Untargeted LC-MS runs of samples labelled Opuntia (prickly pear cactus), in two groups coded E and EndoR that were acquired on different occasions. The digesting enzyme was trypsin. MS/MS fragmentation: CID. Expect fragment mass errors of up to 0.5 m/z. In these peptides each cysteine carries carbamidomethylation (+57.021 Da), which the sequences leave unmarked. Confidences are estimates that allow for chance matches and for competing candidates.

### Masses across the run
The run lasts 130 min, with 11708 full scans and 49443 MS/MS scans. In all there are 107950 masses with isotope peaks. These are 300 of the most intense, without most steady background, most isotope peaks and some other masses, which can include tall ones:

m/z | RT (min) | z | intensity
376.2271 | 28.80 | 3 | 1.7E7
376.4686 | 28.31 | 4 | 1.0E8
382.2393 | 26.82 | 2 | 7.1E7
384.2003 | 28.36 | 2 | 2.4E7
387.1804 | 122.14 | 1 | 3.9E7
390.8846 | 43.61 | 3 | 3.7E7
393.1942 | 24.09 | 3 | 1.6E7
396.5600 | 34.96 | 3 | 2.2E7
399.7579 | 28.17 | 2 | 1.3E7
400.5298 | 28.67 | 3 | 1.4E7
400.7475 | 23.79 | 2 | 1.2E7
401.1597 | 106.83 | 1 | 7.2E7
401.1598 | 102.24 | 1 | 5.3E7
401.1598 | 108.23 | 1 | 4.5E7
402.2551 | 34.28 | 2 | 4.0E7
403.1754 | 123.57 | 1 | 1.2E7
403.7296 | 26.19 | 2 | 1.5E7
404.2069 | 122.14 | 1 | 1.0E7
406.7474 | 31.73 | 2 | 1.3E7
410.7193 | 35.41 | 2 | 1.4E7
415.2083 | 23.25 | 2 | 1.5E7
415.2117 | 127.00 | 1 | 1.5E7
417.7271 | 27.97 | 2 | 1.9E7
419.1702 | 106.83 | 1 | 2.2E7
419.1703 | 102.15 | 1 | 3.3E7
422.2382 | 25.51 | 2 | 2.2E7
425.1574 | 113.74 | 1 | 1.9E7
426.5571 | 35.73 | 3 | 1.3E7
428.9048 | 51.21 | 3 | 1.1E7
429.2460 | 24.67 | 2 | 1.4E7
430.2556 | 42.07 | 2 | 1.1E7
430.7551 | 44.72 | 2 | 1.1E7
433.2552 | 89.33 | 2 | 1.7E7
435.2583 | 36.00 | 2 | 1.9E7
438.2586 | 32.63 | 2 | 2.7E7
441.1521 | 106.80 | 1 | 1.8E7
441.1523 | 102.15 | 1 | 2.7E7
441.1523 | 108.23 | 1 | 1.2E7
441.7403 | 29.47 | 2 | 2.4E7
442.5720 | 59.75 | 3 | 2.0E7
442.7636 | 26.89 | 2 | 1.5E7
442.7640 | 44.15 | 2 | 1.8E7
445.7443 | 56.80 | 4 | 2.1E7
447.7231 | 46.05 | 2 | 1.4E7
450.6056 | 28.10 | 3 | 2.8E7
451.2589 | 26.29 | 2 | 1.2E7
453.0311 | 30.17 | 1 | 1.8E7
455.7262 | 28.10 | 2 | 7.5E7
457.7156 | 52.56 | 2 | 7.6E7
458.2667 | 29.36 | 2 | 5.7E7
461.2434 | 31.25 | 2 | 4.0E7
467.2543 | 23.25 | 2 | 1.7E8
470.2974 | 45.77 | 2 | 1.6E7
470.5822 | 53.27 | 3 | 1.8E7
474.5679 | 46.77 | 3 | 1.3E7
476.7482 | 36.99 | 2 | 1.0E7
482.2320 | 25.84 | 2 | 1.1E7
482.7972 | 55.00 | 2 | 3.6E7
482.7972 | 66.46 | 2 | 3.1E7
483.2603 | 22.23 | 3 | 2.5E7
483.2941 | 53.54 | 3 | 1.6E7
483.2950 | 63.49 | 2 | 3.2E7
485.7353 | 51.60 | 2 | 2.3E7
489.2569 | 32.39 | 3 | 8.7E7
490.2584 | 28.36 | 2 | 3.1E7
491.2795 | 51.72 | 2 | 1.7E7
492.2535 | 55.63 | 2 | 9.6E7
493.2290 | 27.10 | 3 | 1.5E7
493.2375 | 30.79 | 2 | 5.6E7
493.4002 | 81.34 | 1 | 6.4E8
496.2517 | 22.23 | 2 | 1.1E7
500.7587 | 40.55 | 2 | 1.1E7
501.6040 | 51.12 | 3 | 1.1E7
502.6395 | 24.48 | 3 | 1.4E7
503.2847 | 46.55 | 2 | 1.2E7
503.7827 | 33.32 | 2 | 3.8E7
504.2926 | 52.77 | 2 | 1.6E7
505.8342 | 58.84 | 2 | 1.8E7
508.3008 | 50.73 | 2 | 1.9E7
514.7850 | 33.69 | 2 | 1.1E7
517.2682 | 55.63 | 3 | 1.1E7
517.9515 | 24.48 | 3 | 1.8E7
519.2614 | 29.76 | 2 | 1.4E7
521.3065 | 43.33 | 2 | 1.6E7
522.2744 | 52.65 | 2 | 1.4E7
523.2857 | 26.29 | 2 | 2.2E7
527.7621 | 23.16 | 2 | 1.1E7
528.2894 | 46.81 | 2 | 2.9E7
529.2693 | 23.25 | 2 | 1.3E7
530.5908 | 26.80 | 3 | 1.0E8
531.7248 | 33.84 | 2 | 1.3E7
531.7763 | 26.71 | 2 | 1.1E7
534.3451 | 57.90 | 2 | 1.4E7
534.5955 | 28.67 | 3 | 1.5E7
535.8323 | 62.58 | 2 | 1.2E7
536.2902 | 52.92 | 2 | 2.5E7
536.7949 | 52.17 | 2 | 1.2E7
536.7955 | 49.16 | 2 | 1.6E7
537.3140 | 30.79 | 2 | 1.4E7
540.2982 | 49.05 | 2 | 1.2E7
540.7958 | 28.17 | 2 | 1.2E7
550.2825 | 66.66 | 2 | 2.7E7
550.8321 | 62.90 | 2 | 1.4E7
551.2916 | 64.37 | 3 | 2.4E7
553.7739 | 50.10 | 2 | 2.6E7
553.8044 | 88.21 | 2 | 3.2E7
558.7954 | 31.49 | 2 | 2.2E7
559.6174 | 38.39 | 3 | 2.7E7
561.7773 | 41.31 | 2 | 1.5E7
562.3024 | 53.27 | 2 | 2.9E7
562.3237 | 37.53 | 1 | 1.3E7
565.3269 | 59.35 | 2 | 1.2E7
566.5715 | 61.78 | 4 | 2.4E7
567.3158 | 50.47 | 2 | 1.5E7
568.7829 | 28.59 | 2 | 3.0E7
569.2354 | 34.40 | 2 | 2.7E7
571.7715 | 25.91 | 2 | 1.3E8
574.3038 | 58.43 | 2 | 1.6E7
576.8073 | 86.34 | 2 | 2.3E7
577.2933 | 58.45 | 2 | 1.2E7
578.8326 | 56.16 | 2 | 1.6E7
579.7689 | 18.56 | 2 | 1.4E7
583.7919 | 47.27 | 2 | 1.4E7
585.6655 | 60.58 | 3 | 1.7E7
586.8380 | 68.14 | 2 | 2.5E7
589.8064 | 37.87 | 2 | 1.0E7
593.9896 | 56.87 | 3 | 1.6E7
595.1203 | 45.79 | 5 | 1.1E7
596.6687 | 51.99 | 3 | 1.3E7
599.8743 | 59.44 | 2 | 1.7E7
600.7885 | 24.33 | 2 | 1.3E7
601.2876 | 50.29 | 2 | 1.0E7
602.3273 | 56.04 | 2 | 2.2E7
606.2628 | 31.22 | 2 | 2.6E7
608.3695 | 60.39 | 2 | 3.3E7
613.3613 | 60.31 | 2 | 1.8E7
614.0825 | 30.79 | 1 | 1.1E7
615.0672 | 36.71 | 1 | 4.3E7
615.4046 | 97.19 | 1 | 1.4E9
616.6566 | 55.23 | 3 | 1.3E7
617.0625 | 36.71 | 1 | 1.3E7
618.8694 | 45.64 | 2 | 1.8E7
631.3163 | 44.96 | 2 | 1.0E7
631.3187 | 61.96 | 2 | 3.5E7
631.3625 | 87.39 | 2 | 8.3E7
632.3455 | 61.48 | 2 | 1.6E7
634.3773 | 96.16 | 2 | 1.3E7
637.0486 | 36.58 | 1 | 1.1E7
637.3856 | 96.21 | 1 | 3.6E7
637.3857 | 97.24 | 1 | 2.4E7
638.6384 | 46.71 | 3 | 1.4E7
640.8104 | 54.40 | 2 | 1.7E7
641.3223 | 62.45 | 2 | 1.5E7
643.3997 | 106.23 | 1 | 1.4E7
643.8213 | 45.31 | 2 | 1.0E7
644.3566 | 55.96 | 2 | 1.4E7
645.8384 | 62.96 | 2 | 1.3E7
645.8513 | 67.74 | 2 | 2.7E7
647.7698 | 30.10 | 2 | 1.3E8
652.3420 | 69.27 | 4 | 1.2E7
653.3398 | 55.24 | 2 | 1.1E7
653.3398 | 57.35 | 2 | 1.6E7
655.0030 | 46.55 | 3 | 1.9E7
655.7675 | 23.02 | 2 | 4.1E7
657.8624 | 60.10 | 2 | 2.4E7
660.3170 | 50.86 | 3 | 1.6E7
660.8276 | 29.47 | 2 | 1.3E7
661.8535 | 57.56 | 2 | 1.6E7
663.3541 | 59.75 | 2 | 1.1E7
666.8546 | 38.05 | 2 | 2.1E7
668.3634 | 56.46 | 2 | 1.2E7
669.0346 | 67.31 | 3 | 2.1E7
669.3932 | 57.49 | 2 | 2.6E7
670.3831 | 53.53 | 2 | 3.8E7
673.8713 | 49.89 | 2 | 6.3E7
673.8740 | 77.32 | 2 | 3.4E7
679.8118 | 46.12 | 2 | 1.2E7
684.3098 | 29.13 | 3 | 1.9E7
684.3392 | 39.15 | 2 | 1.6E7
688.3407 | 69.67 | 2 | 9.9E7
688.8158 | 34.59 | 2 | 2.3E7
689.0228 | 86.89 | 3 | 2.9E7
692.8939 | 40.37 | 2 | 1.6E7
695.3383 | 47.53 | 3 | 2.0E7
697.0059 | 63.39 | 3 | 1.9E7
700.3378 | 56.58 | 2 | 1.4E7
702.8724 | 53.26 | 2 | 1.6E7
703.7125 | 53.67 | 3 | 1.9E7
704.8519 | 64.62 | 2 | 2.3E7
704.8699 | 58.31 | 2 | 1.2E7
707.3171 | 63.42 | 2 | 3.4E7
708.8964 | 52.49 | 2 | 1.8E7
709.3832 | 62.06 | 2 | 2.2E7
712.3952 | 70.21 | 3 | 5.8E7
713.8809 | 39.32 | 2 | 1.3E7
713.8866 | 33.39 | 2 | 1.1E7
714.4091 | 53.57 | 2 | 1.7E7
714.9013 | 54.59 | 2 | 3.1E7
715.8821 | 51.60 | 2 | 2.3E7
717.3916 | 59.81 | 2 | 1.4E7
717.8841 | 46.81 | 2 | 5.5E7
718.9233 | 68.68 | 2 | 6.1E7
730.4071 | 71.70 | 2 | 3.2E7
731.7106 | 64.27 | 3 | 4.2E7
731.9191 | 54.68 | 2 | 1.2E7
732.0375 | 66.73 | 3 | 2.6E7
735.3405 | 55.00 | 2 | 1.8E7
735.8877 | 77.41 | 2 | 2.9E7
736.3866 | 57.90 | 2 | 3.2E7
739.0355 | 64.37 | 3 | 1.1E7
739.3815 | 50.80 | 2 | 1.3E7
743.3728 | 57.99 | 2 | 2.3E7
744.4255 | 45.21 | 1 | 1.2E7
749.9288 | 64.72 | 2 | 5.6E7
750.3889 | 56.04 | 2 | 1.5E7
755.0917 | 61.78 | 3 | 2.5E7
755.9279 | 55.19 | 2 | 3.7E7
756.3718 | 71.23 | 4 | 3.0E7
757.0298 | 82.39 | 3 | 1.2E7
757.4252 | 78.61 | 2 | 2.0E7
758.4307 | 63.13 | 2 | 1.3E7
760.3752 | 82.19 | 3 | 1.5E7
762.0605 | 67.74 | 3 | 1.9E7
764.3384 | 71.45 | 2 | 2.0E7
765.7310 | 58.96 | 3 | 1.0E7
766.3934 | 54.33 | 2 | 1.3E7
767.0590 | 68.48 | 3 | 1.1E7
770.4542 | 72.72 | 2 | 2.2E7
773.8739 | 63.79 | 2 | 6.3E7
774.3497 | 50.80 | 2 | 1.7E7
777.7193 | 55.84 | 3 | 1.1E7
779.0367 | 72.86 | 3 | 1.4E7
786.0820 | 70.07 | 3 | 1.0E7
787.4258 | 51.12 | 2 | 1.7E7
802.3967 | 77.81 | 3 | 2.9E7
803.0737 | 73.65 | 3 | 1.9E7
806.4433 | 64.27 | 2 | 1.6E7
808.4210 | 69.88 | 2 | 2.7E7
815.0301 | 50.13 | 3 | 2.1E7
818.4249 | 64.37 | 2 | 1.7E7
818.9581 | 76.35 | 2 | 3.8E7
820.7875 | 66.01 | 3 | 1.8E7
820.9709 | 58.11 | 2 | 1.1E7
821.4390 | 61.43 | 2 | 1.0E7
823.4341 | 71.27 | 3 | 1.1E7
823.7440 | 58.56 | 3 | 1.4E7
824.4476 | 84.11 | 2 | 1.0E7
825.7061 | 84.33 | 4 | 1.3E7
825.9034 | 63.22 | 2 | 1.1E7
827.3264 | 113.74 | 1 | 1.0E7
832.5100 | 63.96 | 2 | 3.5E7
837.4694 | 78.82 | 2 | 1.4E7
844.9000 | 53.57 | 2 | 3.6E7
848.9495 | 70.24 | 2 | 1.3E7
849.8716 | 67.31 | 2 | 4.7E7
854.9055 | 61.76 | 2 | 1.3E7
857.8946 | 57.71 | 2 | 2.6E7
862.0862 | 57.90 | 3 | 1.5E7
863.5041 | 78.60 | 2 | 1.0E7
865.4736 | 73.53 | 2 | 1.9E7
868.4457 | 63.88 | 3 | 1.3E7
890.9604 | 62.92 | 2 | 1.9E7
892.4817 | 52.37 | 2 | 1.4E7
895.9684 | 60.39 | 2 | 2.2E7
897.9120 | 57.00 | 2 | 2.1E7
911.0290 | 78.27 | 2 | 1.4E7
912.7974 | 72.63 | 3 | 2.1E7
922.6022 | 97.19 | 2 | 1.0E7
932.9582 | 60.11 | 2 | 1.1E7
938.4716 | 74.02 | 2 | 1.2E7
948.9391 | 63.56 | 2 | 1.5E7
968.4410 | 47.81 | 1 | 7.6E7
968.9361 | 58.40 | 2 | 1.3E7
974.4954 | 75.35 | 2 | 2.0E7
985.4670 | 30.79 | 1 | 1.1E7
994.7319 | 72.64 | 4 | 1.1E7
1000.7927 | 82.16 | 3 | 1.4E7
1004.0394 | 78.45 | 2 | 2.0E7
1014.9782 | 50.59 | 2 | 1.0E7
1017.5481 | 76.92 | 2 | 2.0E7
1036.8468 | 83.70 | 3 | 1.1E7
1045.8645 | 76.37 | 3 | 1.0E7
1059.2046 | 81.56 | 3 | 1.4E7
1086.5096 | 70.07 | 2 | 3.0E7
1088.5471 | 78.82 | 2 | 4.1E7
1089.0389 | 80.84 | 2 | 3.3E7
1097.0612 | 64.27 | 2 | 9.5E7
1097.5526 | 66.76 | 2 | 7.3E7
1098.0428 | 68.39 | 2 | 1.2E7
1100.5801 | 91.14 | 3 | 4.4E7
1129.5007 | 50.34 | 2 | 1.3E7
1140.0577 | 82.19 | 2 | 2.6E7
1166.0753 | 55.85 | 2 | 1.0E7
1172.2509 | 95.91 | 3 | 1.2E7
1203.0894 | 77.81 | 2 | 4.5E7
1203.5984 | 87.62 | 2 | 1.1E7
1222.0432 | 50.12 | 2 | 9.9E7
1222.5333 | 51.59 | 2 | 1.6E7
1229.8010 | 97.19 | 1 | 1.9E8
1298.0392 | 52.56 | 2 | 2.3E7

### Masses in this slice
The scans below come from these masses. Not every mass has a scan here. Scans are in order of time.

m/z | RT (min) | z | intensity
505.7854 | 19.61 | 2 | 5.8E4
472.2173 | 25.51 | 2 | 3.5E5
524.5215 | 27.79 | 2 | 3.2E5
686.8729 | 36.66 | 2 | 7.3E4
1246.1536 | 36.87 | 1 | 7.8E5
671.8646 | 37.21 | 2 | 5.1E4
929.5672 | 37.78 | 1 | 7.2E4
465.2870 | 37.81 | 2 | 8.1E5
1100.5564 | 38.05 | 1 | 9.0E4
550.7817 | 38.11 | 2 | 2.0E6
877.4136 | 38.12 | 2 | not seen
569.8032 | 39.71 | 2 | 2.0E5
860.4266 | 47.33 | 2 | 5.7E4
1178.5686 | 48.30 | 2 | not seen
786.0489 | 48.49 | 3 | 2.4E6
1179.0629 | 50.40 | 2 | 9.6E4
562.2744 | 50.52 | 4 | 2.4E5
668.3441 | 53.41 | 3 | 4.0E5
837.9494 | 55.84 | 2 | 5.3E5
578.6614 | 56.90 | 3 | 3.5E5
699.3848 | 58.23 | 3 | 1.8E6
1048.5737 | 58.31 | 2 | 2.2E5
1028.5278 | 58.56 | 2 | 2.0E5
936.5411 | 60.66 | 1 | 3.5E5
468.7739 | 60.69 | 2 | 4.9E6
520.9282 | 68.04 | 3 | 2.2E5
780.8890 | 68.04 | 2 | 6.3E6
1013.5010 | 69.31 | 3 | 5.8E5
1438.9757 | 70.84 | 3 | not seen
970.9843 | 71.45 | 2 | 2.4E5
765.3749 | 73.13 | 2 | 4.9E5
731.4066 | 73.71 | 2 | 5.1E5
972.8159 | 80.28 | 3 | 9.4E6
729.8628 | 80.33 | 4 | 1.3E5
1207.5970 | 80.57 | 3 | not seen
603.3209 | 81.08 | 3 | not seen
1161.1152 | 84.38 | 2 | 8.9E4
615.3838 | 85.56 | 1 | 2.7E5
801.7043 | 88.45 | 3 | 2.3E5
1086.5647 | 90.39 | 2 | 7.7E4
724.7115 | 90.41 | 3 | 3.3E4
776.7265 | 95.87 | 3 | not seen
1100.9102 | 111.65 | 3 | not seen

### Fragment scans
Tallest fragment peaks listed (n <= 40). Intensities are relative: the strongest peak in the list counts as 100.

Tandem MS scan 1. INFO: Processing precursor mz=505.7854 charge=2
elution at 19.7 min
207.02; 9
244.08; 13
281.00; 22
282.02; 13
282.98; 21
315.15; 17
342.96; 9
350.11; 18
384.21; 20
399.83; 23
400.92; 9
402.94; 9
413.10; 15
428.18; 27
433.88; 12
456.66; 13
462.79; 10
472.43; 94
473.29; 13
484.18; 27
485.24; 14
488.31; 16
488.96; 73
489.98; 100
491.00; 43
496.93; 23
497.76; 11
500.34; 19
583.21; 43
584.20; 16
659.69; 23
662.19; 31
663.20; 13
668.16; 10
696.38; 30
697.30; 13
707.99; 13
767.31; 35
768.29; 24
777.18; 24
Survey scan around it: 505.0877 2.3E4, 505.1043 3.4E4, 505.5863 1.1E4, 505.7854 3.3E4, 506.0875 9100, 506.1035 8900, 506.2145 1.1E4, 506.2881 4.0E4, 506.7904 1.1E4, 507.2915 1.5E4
Ion assignments: y(3) = 413.10; y(4) = 484.18; y(5) = 583.21; y(6) = 696.38; y(7) = 767.31; y(7)++ = 384.21; y(8)++ = 433.88; b(3) = 244.08; b(4) = 315.15; b(5) = 428.18; p-H2O++ = 496.93; y(5) 13C = 584.20; y(6) 13C = 697.30
Leading candidate: SGVALVAHEK (confidence 99%)

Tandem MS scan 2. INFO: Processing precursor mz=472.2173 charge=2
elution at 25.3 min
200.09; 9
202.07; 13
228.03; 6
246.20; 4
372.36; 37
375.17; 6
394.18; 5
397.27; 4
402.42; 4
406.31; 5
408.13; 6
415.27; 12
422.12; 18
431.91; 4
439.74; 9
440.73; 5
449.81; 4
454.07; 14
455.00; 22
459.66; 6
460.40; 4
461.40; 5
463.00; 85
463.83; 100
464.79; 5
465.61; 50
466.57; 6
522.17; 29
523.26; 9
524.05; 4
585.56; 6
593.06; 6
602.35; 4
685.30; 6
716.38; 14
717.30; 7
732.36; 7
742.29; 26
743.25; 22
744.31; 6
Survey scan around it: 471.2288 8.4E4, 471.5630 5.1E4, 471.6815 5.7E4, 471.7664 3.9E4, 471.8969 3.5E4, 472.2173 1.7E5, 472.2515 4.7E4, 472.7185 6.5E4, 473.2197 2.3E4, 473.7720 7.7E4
Ion assignments: y(2) = 246.20; y(3) = 375.17; y(4) = 522.17; y(5) = 685.30; y(6) = 742.29; y(7)++ = 415.27; b(2) = 202.07; b(4) = 422.12; y(2)-H2O = 228.03; p-H2O++ = 463.00; y(4) 13C = 523.26
Leading candidate: NSGYFEAR (confidence 99%)

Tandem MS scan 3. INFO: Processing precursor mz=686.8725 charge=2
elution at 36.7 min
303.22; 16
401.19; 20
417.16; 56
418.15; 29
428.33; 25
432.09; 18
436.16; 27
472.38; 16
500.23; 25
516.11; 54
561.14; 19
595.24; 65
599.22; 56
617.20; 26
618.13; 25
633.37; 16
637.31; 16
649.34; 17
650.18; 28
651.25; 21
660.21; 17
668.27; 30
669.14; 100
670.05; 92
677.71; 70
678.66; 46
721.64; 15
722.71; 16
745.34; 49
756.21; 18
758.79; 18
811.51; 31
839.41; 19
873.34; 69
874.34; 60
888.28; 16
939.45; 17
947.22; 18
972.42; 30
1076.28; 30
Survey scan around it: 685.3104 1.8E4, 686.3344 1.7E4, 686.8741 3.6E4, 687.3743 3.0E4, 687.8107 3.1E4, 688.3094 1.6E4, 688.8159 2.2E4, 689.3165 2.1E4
Ion assignments: y(2) = 303.22; y(3) = 417.16; y(4) = 516.11; y(5) = 617.20; y(6) = 745.34; y(7) = 873.34; y(8) = 972.42; y(11)++ = 637.31; b(4) = 401.19; b(5) = 500.23; b(7) = 756.21; y(5)-H2O = 599.22; y(7)-H2O++ = 428.33; b(8)-H2O = 839.41; b(9)-NH3 = 939.45; p-H2O++ = 677.71
Leading candidate: VGLMVQQTVNQR (confidence 99%)

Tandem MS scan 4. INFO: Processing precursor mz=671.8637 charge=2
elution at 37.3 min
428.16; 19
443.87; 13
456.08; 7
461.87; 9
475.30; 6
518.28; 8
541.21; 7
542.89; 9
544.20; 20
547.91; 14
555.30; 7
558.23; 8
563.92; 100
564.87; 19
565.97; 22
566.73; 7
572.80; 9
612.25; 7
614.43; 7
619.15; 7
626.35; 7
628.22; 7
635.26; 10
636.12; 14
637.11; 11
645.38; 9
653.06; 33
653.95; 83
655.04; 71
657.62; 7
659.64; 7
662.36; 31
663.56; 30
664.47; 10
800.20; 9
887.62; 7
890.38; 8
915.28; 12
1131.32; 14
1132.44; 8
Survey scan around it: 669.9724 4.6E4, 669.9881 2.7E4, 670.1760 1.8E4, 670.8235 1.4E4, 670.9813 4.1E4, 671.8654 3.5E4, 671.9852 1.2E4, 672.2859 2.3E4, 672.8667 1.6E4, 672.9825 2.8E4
Ion assignments: y(4) = 428.16; y(5) = 541.21; y(6) = 612.25; y(8) = 800.20; y(12)++ = 563.92; y(13)++ = 628.22; b(5) = 456.08; b(6) = 542.89; b(10) = 915.28; y(13)-H2O++ = 619.15
Leading candidate: SEPAASSTALPAIK (confidence 99%)

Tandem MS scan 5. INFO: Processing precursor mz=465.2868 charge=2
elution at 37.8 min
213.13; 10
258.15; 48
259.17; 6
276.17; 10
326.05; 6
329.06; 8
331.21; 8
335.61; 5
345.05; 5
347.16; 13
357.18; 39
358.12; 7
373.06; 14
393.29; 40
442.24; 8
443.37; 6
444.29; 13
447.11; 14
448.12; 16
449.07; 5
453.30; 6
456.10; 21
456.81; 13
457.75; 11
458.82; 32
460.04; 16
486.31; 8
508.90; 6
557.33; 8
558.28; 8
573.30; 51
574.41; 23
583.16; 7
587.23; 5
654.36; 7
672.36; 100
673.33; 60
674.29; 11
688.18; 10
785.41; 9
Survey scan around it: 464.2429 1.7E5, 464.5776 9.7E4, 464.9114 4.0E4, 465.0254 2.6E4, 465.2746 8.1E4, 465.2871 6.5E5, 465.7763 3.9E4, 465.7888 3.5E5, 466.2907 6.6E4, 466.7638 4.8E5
Ion assignments: y(2) = 276.17; y(3) = 347.16; y(5) = 573.30; y(6) = 672.36; y(7) = 785.41; y(7)++ = 393.29; b(3) = 258.15; b(4) = 357.18; y(4)-H2O or a(5) = 442.24; p-H2O++ = 456.10; b(4) 13C = 358.12; y(5) 13C = 574.41
Leading candidate: SGIVIIAEK (confidence 99%)

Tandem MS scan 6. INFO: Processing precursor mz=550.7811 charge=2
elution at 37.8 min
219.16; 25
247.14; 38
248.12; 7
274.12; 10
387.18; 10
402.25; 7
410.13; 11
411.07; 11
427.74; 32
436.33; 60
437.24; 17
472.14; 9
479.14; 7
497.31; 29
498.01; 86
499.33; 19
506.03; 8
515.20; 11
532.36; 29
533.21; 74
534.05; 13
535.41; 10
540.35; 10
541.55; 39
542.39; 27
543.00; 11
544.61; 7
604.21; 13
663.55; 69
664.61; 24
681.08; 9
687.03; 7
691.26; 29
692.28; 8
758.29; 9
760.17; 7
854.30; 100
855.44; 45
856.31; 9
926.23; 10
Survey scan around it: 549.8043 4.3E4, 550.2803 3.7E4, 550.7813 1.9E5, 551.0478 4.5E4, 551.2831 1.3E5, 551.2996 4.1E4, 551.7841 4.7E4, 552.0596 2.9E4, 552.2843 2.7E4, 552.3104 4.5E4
Ion assignments: y(2) = 274.12; y(4) = 533.21; y(5) = 604.21; y(6) = 691.26; y(7) = 854.30; y(7)++ = 427.74; b(2) = 247.14; b(3) = 410.13; b(4) = 497.31; b(8) = 926.23; y(4)-H2O = 515.20; b(4)-H2O = 479.14; a(2) = 219.16; p-H2O++ = 541.55; y(4) 13C = 534.05; y(6) 13C = 692.28; y(7) 13C = 855.44
Leading candidate: VFYSACVVR (confidence 99%)

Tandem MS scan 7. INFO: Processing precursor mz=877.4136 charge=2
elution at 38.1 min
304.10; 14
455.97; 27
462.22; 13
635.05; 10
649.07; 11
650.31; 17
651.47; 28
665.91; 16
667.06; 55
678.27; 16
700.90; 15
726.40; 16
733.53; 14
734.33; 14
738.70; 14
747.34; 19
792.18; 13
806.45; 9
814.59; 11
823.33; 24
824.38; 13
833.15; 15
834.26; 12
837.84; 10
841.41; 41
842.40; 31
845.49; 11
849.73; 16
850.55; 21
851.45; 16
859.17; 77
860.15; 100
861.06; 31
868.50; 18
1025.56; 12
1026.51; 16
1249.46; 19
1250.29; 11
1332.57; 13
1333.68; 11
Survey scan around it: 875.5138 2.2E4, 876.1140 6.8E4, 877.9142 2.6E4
Ion assignments: y(2) = 304.10; y(4) = 462.22; y(6) = 678.27; y(7) = 792.18; y(11) = 1249.46; y(13)++ = 747.34; p-H2O++ = 868.50; y(11) 13C = 1250.29
Leading candidate: IFIMSNQQNSEASER (confidence 90%)

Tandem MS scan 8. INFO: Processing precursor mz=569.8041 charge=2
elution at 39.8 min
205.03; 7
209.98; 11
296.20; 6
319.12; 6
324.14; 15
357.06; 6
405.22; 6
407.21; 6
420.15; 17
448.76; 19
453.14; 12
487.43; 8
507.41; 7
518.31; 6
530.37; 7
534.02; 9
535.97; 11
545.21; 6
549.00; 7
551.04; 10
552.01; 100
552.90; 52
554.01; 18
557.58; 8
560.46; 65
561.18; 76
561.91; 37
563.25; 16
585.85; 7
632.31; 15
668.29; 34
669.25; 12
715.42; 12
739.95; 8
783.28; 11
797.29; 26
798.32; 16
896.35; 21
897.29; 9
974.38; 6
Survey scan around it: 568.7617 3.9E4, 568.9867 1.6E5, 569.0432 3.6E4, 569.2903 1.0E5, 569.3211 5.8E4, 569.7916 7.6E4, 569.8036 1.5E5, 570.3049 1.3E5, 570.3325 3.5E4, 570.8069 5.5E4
Ion assignments: y(3) = 319.12; y(4) = 420.15; y(6) = 668.29; y(7) = 797.29; y(8) = 896.35; y(8)++ = 448.76; b(3)-H2O = 324.14; b(4)-H2O = 453.14; b(9)-H2O = 974.38; p-H2O++ = 561.18; y(6) 13C = 669.25; y(7) 13C = 798.32; y(8) 13C = 897.29
Leading candidate: ELVETFTATK (confidence 99%)

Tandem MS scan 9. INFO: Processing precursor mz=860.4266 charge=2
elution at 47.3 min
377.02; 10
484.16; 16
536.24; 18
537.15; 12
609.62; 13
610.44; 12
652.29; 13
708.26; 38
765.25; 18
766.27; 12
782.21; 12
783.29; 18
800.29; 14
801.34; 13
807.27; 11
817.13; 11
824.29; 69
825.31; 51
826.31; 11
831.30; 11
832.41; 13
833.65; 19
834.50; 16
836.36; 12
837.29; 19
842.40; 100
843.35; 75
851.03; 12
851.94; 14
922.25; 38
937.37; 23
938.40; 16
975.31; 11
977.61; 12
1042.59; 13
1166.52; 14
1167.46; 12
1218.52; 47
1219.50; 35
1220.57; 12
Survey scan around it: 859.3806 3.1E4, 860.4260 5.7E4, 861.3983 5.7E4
Ion assignments: y(4) = 536.24; y(7) = 824.29; y(8) = 937.37; y(11) = 1218.52; b(8) = 783.29; y(7)-NH3 = 807.27; b(5)-H2O = 484.16; b(7)-H2O = 652.29; b(8)-H2O = 765.25; b(12)-H2O = 1166.52; y(8) 13C = 938.40; y(11) 13C = 1219.50
Leading candidate: ELDGSPALINSSPYEK (confidence 90%)

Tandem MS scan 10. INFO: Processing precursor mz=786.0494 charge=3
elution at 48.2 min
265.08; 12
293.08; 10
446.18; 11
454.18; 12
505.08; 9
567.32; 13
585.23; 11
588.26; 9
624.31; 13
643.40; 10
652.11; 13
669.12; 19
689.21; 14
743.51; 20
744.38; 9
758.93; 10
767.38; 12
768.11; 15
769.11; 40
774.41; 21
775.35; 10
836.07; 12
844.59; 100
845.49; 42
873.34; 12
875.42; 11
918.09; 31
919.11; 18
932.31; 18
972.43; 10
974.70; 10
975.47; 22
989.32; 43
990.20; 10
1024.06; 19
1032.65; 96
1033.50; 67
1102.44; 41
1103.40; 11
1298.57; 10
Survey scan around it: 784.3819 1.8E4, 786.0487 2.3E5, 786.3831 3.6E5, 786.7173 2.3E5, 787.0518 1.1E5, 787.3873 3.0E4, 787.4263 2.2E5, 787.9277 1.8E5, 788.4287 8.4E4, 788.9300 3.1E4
Ion assignments: y(5) = 588.26; y(6) = 689.21; y(8) = 873.34; y(9) = 972.43; y(14)++ = 743.51; y(16)++ = 844.59; y(17)++ = 918.09; y(19)++ = 1032.65; b(2) = 293.08; b(5) = 669.12; b(4)-NH3 = 505.08; b(5)-NH3 = 652.11; b(14)-H2O++ = 769.11; a(2) = 265.08; y(18)++ or b(18)-H2O++ = 974.70
Leading candidate: YEDNFDSNSNVVVAITPTDKK (confidence 90%)

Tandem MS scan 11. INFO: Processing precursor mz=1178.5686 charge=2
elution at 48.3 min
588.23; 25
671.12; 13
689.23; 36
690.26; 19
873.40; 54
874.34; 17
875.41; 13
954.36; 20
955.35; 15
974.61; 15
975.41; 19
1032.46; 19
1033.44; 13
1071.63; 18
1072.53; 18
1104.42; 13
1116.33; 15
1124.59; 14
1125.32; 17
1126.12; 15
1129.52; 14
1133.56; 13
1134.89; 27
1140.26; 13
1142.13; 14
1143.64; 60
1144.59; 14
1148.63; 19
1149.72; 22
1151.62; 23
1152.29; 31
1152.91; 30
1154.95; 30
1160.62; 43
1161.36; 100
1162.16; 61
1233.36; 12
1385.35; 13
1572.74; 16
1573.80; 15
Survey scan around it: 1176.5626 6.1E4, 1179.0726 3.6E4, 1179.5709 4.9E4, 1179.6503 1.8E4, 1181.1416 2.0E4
Same neutral mass as scan 10, at another charge and at about the same time. The peaks in common include scan 10's y(5), y(6), y(8) and y(19)++.
Ion assignments: y(5) = 588.23; y(6) = 689.23; y(8) = 873.40; y(10) = 1071.63; y(15) = 1572.74; y(18)++ = 975.41; y(19)++ = 1032.46; y(6) 13C = 690.26; y(8) 13C = 874.34; y(15) 13C = 1573.80
Leading candidate: YEDNFDSNSNVVVAITPTDKK (confidence 90%)

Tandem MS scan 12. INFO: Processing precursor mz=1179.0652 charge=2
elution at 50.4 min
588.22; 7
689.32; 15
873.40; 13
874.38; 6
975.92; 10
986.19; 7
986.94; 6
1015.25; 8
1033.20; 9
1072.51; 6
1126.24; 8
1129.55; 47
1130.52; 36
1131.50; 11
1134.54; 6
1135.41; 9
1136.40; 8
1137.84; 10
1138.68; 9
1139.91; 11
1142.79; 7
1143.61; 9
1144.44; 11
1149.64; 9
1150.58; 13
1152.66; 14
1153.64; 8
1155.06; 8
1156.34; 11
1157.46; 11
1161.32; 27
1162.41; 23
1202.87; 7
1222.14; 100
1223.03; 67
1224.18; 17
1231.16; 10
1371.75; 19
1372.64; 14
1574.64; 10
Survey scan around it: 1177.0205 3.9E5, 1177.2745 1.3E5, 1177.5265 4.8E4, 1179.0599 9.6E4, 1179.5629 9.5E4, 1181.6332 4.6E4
Ion assignments: y(5) = 588.22; y(6) = 689.32; y(8) = 873.40; y(13) = 1371.75; y(18)++ = 975.92; y(19)++ = 1033.20; b(8) = 986.19; y(11)-H2O = 1152.66; y(8) 13C = 874.38; y(13) 13C = 1372.64
Leading candidate: YEDNFDSN(deam)SNVVVAITPTDKK (confidence 45%) / YEDNFDSNSN(deam)VVVAITPTDKK (confidence 15%) / YEDN(deam)FDSNSNVVVAITPTDKK (confidence 15%) / something unlisted (confidence 25%)
The doubt is over which residue is modified.

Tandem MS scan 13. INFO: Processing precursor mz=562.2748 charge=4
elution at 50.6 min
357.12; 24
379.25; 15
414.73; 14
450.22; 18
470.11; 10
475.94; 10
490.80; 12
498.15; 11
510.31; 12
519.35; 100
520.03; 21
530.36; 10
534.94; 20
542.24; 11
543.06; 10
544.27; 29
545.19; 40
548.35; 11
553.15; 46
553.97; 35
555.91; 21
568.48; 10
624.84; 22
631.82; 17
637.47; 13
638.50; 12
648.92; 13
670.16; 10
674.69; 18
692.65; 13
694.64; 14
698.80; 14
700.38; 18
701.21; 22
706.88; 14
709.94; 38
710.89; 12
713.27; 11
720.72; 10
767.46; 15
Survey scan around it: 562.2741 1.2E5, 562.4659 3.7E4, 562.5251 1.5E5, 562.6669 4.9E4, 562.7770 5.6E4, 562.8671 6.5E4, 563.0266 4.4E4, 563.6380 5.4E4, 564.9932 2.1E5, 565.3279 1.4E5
Ion assignments: y(4) = 470.11; y(6) = 713.27; y(10)++ = 568.48; y(12)++ = 674.69; b(6) = 700.38; b(14)++ = 767.46; b(7)++ or y(7)++ = 414.73; b(8)++ or y(12)+++ = 450.22; y(11)++ or b(11)++ = 624.84; y(13)++ or b(13)++ = 709.94
Leading candidate: GDYHNLQAVLHAVN(deam)GWHGEK (confidence 95%)

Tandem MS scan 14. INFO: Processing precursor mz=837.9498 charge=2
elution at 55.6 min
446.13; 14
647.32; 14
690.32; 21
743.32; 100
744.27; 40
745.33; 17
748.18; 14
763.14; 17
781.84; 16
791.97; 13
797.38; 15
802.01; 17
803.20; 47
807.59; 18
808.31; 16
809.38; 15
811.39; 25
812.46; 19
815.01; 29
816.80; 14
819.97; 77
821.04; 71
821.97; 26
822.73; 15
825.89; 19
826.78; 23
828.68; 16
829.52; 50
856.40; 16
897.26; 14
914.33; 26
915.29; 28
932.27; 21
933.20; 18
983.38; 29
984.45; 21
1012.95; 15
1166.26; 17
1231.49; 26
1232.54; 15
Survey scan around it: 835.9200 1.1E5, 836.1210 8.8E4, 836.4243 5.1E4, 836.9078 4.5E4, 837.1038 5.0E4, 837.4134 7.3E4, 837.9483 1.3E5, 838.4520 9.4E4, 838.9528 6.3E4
Ion assignments: y(4) = 446.13; y(7) = 743.32; y(8) = 856.40; y(12) = 1231.49; b(10) = 932.27; b(10)-H2O = 914.33; b(10)-NH3 = 915.29; p-H2O++ = 828.68; y(7) 13C = 744.27; y(12) 13C = 1232.54
Leading candidate: GTGEVSSNSLPSLSLVK (confidence 90%)

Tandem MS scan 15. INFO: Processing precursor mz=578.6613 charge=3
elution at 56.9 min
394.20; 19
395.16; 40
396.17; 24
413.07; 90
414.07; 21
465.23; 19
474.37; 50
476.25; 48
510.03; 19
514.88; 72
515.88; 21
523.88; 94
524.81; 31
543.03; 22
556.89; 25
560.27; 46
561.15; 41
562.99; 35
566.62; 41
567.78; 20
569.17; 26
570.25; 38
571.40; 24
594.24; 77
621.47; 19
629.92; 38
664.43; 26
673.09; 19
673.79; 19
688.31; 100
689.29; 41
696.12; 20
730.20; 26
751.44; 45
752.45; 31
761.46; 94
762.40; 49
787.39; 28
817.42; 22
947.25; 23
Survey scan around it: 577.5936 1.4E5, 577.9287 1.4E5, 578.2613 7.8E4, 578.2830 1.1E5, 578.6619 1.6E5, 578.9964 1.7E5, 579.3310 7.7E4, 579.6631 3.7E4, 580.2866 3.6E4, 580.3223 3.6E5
Ion assignments: y(4) = 476.25; y(6) = 688.31; y(7) = 787.39; y(7)++ = 394.20; y(14)++ = 761.46; b(9) = 947.25; b(9)++ = 474.37; b(10)++ = 523.88; b(12)++ = 629.92; b(13)++ = 673.79; b(9)-H2O++ = 465.23; b(13)-H2O++ = 664.43; y(6) 13C = 689.29
Leading candidate: VLDKEGTGFVLVSELK (confidence 90%)

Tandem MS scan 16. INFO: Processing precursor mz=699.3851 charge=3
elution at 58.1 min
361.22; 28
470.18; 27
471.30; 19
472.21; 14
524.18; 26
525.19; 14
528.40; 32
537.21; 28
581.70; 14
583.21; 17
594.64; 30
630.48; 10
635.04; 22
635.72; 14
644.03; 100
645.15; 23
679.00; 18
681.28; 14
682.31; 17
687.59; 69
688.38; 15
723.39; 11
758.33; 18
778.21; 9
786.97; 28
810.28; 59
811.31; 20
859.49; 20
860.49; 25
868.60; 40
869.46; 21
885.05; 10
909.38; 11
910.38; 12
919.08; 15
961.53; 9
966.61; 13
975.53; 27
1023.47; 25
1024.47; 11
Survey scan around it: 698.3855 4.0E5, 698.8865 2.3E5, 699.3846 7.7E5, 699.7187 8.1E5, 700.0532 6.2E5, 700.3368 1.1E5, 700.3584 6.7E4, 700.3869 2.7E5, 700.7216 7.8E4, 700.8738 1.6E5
Ion assignments: y(3) = 361.22; y(4) = 524.18; y(6) = 723.39; y(7) = 810.28; y(8) = 909.38; y(9) = 1023.47; b(6) = 758.33; b(9)++ = 537.21; b(10)++ = 594.64; b(11)++ = 644.03; b(12)++ = 687.59; b(14)++ = 786.97; b(15)++ = 868.60; b(16)++ = 919.08; b(17)++ = 975.53; b(9)-H2O++ = 528.40; b(17)-H2O++ = 966.61; b(7) or b(15)-H2O++ = 859.49; y(7) 13C = 811.31; y(9) 13C = 1024.47
Leading candidate: LRDPYITTLNVSQAYTLK (confidence 99%)

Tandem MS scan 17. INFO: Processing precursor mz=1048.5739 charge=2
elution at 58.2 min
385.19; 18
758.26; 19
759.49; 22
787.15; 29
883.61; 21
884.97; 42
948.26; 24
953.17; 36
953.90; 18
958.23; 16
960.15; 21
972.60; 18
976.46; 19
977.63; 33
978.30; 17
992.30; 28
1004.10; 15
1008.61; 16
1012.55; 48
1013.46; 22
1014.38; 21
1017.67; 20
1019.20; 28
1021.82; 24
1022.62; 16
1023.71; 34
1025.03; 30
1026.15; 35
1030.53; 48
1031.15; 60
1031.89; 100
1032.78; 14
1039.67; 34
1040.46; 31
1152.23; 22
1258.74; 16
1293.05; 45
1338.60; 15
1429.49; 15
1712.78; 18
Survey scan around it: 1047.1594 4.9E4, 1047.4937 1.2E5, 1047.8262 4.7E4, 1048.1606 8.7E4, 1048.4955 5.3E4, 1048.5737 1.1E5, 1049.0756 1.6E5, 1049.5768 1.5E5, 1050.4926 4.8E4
The same neutral mass as scan 16, in a different charge state and at about the same time. Shared peaks include that scan's b(6), b(14)++ and y(9).
Ion assignments: y(9) = 1023.71; y(12) = 1338.60; y(17)++ = 992.30; b(3) = 385.19; b(6) = 758.26; b(14)++ = 787.15; a(11) = 1258.74; p-H2O++ = 1039.67
Leading candidate: LRDPYITTLNVSQAYTLK (confidence 90%)

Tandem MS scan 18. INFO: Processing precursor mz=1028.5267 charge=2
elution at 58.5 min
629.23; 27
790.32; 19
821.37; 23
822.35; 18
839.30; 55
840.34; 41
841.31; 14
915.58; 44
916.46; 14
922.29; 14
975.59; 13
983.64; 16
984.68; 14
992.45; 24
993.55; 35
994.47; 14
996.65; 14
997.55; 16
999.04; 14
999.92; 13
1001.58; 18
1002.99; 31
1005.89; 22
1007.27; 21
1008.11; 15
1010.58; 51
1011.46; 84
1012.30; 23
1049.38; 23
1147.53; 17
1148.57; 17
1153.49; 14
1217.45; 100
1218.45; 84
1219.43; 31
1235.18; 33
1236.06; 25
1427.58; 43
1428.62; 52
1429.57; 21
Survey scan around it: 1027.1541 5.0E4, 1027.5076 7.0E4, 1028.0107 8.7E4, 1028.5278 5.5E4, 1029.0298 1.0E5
Ion assignments: y(8) = 790.32; y(10) = 992.45; y(11) = 1049.38; y(13) = 1217.45; y(15) = 1427.58; y(19)++ = 915.58; b(6) = 629.23; b(8) = 839.30; b(8)-H2O = 821.37; y(13) 13C = 1218.45
Leading candidate: LLGTEDPLPAGSDGLTGVESK (confidence 90%)

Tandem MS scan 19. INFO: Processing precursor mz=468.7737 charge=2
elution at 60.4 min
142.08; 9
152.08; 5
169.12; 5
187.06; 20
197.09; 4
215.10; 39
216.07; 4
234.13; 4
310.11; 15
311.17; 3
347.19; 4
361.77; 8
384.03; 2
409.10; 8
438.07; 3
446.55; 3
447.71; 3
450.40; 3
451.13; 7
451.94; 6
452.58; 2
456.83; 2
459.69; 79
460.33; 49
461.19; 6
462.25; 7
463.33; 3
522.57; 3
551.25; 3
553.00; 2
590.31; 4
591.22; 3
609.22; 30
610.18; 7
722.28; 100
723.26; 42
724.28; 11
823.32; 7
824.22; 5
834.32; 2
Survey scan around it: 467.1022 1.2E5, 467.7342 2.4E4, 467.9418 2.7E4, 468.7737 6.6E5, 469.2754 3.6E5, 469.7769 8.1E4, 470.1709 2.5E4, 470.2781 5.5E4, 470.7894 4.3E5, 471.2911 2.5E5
Ion assignments: y(2) = 234.13; y(3) = 347.19; y(4) = 462.25; y(5) = 609.22; y(6) = 722.28; y(6)++ = 361.77; b(2) = 215.10; b(5) = 590.31; b(2)-H2O = 197.09; b(3)-H2O = 310.11; a(2) = 187.06; p-H2O++ = 459.69; y(5) 13C = 610.18; y(6) 13C = 723.26
Leading candidate: LTLFDLSK (confidence 99%)

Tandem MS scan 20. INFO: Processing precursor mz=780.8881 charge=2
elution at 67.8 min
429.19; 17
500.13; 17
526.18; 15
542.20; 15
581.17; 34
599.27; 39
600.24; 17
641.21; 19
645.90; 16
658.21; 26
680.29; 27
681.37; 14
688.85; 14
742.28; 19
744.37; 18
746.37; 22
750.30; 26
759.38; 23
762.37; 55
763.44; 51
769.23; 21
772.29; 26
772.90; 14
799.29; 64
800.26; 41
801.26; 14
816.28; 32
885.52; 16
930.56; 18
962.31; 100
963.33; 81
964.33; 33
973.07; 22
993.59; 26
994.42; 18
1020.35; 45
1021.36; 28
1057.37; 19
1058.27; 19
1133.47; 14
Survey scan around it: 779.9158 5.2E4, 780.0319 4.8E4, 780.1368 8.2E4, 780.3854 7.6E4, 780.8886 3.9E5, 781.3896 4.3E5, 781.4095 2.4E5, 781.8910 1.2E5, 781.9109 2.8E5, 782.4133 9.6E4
Ion assignments: y(4) = 526.18; y(5) = 641.21; y(6) = 742.28; y(7) = 799.29; y(8) = 962.31; y(12)++ = 688.85; b(5) = 500.13; b(6) = 599.27; b(7) = 762.37; b(6)-H2O = 581.17; b(7)-H2O = 744.37; b(6) 13C = 600.24; y(7) 13C = 800.26
Leading candidate: ALVDTVYGTDFGFR (confidence 99%)

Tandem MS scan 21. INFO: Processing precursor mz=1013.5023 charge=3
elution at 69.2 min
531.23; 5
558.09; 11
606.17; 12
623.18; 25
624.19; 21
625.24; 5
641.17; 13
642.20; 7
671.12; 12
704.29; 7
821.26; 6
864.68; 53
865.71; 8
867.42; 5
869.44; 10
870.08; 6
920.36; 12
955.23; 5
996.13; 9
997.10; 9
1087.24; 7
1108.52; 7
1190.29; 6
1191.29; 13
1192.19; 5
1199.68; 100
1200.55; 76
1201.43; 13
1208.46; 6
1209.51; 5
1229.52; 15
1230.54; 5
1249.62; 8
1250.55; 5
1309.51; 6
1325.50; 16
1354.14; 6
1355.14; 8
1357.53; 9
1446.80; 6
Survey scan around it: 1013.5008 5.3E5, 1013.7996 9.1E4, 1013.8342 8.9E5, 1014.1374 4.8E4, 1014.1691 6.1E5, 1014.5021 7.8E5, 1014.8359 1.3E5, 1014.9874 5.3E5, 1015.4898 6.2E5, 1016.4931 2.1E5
Ion assignments: y(5) = 531.23; y(11) = 1208.46; y(19)++ = 1087.24; y(22)++ = 1199.68; b(7) = 641.17; b(26)++ = 1354.14; b(28)++ = 1446.80; b(7)-H2O = 623.18; b(7) 13C = 642.20; y(11) 13C = 1209.51
Leading candidate: GTPTNAVPGAQVSSLWYTGSYQELQANAK (confidence 60%) / something unlisted (confidence 40%)

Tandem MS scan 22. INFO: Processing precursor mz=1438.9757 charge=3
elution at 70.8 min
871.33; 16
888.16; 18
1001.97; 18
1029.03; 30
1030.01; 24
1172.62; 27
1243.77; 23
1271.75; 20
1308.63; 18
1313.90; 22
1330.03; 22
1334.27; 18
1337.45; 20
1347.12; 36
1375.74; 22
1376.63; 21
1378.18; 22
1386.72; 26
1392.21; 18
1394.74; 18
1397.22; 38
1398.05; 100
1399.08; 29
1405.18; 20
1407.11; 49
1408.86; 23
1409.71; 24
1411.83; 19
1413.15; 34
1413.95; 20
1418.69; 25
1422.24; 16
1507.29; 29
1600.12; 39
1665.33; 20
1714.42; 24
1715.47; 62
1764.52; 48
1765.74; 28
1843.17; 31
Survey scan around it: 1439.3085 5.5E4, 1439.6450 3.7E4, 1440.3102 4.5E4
Ion assignments: none
Leading candidate: no reliable match

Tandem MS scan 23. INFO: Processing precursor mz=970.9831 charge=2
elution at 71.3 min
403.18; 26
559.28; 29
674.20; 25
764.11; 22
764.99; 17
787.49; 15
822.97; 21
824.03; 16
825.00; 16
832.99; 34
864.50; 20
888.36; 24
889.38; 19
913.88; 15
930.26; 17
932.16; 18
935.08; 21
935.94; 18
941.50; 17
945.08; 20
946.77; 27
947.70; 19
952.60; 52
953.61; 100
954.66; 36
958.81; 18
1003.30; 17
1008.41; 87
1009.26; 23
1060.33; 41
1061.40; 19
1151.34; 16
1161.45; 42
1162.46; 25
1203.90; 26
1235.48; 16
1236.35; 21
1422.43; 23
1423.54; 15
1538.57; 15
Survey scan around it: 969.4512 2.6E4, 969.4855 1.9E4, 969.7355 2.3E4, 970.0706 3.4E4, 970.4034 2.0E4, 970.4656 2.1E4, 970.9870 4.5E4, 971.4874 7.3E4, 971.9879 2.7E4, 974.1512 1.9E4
Ion assignments: y(3) = 403.18; y(5) = 559.28; y(6) = 674.20; y(7) = 787.49; y(8) = 888.36; y(9) = 1003.30; y(10) = 1060.33; y(11) = 1161.45; y(13) = 1422.43; y(15)++ = 832.99; b(14) = 1538.57; b(7)-NH3 = 864.50; y(10) 13C = 1061.40; y(11) 13C = 1162.46; y(13) 13C = 1423.54
Leading candidate: YILENFTGDTLDGVVER (confidence 99%)

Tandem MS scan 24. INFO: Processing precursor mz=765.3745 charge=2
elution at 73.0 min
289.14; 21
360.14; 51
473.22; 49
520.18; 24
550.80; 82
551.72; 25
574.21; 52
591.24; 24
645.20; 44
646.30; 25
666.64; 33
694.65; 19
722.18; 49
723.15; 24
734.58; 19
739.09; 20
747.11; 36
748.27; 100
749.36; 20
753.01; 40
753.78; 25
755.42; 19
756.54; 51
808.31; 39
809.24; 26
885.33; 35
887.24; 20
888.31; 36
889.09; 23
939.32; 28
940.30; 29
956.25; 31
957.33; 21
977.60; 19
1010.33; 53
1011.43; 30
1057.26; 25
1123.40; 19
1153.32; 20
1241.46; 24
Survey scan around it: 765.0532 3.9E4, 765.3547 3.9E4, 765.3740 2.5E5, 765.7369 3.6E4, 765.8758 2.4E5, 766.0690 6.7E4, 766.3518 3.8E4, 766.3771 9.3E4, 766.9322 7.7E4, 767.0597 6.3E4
Ion assignments: y(2) = 289.14; y(3) = 360.14; y(4) = 473.22; y(5) = 574.21; y(6) = 645.20; y(7) = 808.31; y(8) = 939.32; y(9) = 1010.33; y(10) = 1123.40; b(5) = 520.18; b(6) = 591.24; b(7) = 722.18; b(8) = 885.33; b(9) = 956.25; b(10) = 1057.26; b(12) = 1241.46; p-H2O++ = 756.54; b(7) 13C = 723.15; y(7) 13C = 809.24; b(9) 13C = 957.33; y(9) 13C = 1011.43
Leading candidate: DSGFIAMYATLANR (confidence 99%)

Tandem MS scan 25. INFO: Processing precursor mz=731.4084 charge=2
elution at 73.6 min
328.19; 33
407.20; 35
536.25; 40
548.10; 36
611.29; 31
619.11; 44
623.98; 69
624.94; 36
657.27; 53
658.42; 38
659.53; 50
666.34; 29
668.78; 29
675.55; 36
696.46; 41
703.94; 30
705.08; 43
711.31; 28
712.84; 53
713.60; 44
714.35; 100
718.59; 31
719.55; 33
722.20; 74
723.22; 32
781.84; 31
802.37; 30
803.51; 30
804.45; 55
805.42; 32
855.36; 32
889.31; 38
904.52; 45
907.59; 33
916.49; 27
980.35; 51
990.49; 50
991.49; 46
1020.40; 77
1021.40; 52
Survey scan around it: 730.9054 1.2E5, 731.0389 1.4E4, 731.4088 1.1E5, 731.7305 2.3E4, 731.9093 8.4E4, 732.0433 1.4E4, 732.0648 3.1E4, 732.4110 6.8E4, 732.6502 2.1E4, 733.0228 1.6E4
Ion assignments: y(7) = 657.27; y(8) = 804.45; y(9) = 990.49; p-H2O++ = 722.20
Leading candidate: VTGDVWFGAGVILK (confidence 60%) / something unlisted (confidence 40%)

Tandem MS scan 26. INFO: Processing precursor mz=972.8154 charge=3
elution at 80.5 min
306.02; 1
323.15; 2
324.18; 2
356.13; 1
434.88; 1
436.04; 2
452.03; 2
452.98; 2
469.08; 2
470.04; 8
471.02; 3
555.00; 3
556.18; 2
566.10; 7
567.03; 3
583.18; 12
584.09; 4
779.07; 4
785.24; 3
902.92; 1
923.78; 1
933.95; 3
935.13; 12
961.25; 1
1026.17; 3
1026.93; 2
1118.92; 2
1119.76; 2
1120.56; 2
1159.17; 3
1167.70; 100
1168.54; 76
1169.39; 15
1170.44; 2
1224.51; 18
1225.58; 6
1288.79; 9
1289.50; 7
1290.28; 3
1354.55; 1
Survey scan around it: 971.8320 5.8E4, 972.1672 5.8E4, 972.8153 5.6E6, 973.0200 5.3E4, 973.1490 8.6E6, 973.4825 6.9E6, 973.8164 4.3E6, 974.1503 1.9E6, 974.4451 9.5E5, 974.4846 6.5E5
Ion assignments: y(18)++ = 933.95; y(20)++ = 1026.17; y(22)++ = 1167.70; y(22)+++ = 779.07; y(23)++ = 1224.51; y(24)++ = 1288.79; y(26)+++ = 935.13; b(4) = 470.04; b(5) = 583.18; b(3)-NH3 = 324.18; b(5)-NH3 = 566.10; b(4) 13C = 471.02; b(5)-NH3 13C = 567.03; b(5) 13C = 584.09
Leading candidate: NPEEIPWGQAGAEIVVESTGVFTDKDK (confidence 90%)

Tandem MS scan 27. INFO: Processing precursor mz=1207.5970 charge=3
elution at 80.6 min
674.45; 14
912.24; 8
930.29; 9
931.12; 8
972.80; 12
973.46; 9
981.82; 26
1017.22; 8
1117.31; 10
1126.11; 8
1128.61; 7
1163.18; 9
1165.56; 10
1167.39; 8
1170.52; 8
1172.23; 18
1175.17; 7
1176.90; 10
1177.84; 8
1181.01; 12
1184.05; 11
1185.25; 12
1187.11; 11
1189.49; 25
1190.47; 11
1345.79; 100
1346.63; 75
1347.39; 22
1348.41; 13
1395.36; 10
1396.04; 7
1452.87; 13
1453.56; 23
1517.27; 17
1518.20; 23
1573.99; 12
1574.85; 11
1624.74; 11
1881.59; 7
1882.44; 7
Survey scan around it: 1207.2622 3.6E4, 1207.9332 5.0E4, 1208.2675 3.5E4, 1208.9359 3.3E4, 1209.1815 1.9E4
Ion assignments: y(12)++ = 674.45; y(24)++ = 1345.79; y(25)++ = 1395.36; y(26)++ = 1452.87; y(27)++ = 1517.27; y(28)++ = 1573.99; y(29)++ = 1624.74; b(9) = 930.29; b(9)-H2O = 912.24; y(21)-NH3++ or y(21)-H2O++ = 1165.56
Leading candidate: DSVATLEDVPFVDNDVTLDKVPPVGQSLYDESR as its M+1 isotope (confidence 90%)

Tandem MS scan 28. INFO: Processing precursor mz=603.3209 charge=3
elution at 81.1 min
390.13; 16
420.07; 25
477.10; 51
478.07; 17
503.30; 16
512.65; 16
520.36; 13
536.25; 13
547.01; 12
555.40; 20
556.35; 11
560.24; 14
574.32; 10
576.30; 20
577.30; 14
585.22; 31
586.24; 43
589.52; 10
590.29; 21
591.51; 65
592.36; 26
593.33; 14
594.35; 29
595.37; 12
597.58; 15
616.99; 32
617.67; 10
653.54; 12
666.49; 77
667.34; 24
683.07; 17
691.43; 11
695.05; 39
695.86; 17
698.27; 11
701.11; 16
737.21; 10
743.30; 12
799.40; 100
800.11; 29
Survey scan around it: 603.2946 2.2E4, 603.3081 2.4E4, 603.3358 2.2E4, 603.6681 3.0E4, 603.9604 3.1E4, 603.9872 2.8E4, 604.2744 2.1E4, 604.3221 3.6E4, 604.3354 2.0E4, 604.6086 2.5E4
Ion assignments: y(4) = 420.07; y(5) = 477.10; y(6) = 576.30; b(10)++ = 560.24; b(11)++ = 616.99; b(12)++ = 666.49; b(13)++ = 695.05; y(5) 13C = 478.07
Leading candidate: LSFSDLDEVILVGGSTR (confidence 30%) / LSFSDIDEVILVGGSTR (confidence 30%) / something unlisted (confidence 40%)
I/L variants: identical fragment masses.

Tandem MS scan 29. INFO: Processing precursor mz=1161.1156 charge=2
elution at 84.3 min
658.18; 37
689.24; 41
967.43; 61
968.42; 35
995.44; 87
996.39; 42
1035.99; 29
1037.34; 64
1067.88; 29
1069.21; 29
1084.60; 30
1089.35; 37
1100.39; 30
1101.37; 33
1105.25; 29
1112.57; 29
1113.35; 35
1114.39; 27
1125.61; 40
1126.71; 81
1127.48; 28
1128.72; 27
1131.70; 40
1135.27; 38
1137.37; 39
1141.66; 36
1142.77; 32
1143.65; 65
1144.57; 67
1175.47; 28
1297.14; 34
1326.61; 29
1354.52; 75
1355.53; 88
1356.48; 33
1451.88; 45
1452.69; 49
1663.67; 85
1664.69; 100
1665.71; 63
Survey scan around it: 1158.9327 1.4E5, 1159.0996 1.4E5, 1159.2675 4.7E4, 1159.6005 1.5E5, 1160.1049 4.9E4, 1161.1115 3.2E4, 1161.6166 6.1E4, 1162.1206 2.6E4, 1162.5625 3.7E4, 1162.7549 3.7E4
Ion assignments: y(9) = 995.44; y(12) = 1354.52; y(15) = 1663.67; y(19)++ = 1067.88; b(6) = 658.18; b(9) = 967.43; b(12) = 1326.61; b(9) 13C = 968.42; y(9) 13C = 996.39; y(15) 13C = 1664.69
Leading candidate: EGQVMLPVLPYVPLSPDVPDR (confidence 50%) / APPPPTTTGTYGLVDAYSTRKK (confidence 5%) / something unlisted (confidence 45%)
Another sequence also explains some of the peaks.

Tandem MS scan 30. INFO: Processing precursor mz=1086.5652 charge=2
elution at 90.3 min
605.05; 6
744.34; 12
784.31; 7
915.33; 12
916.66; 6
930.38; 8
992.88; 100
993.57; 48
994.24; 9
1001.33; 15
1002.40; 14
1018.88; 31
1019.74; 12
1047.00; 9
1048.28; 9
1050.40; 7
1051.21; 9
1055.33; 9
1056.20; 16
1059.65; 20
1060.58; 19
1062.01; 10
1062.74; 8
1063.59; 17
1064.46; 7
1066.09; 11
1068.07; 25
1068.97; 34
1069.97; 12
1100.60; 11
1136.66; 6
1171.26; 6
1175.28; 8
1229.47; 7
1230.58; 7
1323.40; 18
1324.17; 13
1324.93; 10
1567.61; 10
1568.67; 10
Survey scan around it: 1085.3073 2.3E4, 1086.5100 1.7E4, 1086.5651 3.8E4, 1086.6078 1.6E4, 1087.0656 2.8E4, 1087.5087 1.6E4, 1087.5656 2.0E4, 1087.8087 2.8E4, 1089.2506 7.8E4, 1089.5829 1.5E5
Ion assignments: y(6) = 744.34; y(8) = 930.38; y(9) = 1001.33; y(10) = 1100.60; y(11) = 1229.47; y(14) = 1567.61; y(14)++ = 784.31; b(5) = 605.05; b(10) = 1171.26; b(9)-NH3 = 1055.33; a(8) = 915.33; y(14) 13C = 1568.67
Leading candidate: LDFNDPQLEVASVLNQLEK (confidence 90%)

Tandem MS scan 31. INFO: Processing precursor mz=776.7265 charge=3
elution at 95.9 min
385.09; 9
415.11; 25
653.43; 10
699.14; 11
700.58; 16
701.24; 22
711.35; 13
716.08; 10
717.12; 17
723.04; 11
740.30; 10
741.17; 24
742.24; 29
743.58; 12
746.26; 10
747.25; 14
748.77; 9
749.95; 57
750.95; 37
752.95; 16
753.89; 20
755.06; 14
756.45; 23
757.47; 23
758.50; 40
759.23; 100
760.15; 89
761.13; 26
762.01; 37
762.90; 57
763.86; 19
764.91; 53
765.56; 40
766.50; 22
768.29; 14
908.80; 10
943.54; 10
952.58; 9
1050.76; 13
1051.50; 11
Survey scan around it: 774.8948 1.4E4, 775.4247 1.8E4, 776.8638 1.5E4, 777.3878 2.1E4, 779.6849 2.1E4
Ion assignments: none
Leading candidate: unassigned

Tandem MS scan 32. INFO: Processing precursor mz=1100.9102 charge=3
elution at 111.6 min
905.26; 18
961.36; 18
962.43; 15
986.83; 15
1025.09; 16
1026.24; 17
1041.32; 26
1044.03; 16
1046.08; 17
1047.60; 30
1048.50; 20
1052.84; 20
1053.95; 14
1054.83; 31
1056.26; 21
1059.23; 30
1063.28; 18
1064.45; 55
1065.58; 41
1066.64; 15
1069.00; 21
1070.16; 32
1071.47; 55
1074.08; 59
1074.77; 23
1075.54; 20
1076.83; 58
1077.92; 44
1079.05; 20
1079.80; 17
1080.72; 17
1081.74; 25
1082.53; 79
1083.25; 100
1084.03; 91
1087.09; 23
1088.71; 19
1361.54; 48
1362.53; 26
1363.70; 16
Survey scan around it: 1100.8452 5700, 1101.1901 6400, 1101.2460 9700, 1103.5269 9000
Ion assignments: none
Leading candidate: unknown

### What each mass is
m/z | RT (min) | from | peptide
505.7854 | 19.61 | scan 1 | SGVALVAHEK
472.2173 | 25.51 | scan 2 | NSGYFEAR
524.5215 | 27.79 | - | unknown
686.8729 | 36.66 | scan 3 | VGLMVQQTVNQR
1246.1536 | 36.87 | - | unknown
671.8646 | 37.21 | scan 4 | SEPAASSTALPAIK
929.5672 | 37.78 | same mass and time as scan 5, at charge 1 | SGIVIIAEK
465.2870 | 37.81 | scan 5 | SGIVIIAEK
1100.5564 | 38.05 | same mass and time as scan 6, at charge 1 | VFYSACVVR
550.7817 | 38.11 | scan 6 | VFYSACVVR
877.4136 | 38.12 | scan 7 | IFIMSNQQNSEASER
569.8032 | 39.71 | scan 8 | ELVETFTATK
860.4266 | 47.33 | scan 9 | ELDGSPALINSSPYEK
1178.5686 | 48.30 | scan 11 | YEDNFDSNSNVVVAITPTDKK
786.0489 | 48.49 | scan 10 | YEDNFDSNSNVVVAITPTDKK
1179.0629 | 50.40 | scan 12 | YEDNFDSN(deam)SNVVVAITPTDKK (only a guess)
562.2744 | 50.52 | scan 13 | GDYHNLQAVLHAVN(deam)GWHGEK
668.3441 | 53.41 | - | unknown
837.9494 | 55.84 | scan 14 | GTGEVSSNSLPSLSLVK
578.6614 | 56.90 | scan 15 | VLDKEGTGFVLVSELK
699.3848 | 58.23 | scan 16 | LRDPYITTLNVSQAYTLK
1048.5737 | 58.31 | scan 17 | LRDPYITTLNVSQAYTLK
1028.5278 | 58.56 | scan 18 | LLGTEDPLPAGSDGLTGVESK
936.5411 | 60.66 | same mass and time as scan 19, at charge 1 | LTLFDLSK
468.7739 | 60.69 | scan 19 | LTLFDLSK
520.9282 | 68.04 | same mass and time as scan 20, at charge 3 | ALVDTVYGTDFGFR
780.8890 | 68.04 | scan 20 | ALVDTVYGTDFGFR
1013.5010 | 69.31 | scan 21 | GTPTNAVPGAQVSSLWYTGSYQELQANAK (uncertain)
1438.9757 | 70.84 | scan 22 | unknown
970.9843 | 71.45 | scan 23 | YILENFTGDTLDGVVER
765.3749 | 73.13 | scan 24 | DSGFIAMYATLANR
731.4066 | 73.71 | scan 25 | VTGDVWFGAGVILK (uncertain)
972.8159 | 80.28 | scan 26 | NPEEIPWGQAGAEIVVESTGVFTDKDK
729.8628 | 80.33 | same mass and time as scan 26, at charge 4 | NPEEIPWGQAGAEIVVESTGVFTDKDK
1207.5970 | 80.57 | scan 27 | DSVATLEDVPFVDNDVTLDKVPPVGQSLYDESR as its M+1 isotope
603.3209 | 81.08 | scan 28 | LSFSDLDEVILVGGSTR (only a guess)
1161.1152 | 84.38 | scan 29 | EGQVMLPVLPYVPLSPDVPDR (uncertain)
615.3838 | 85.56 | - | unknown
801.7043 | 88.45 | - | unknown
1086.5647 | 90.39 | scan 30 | LDFNDPQLEVASVLNQLEK
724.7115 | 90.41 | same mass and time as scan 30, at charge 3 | LDFNDPQLEVASVLNQLEK
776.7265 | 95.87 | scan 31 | unknown
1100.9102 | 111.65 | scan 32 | unknown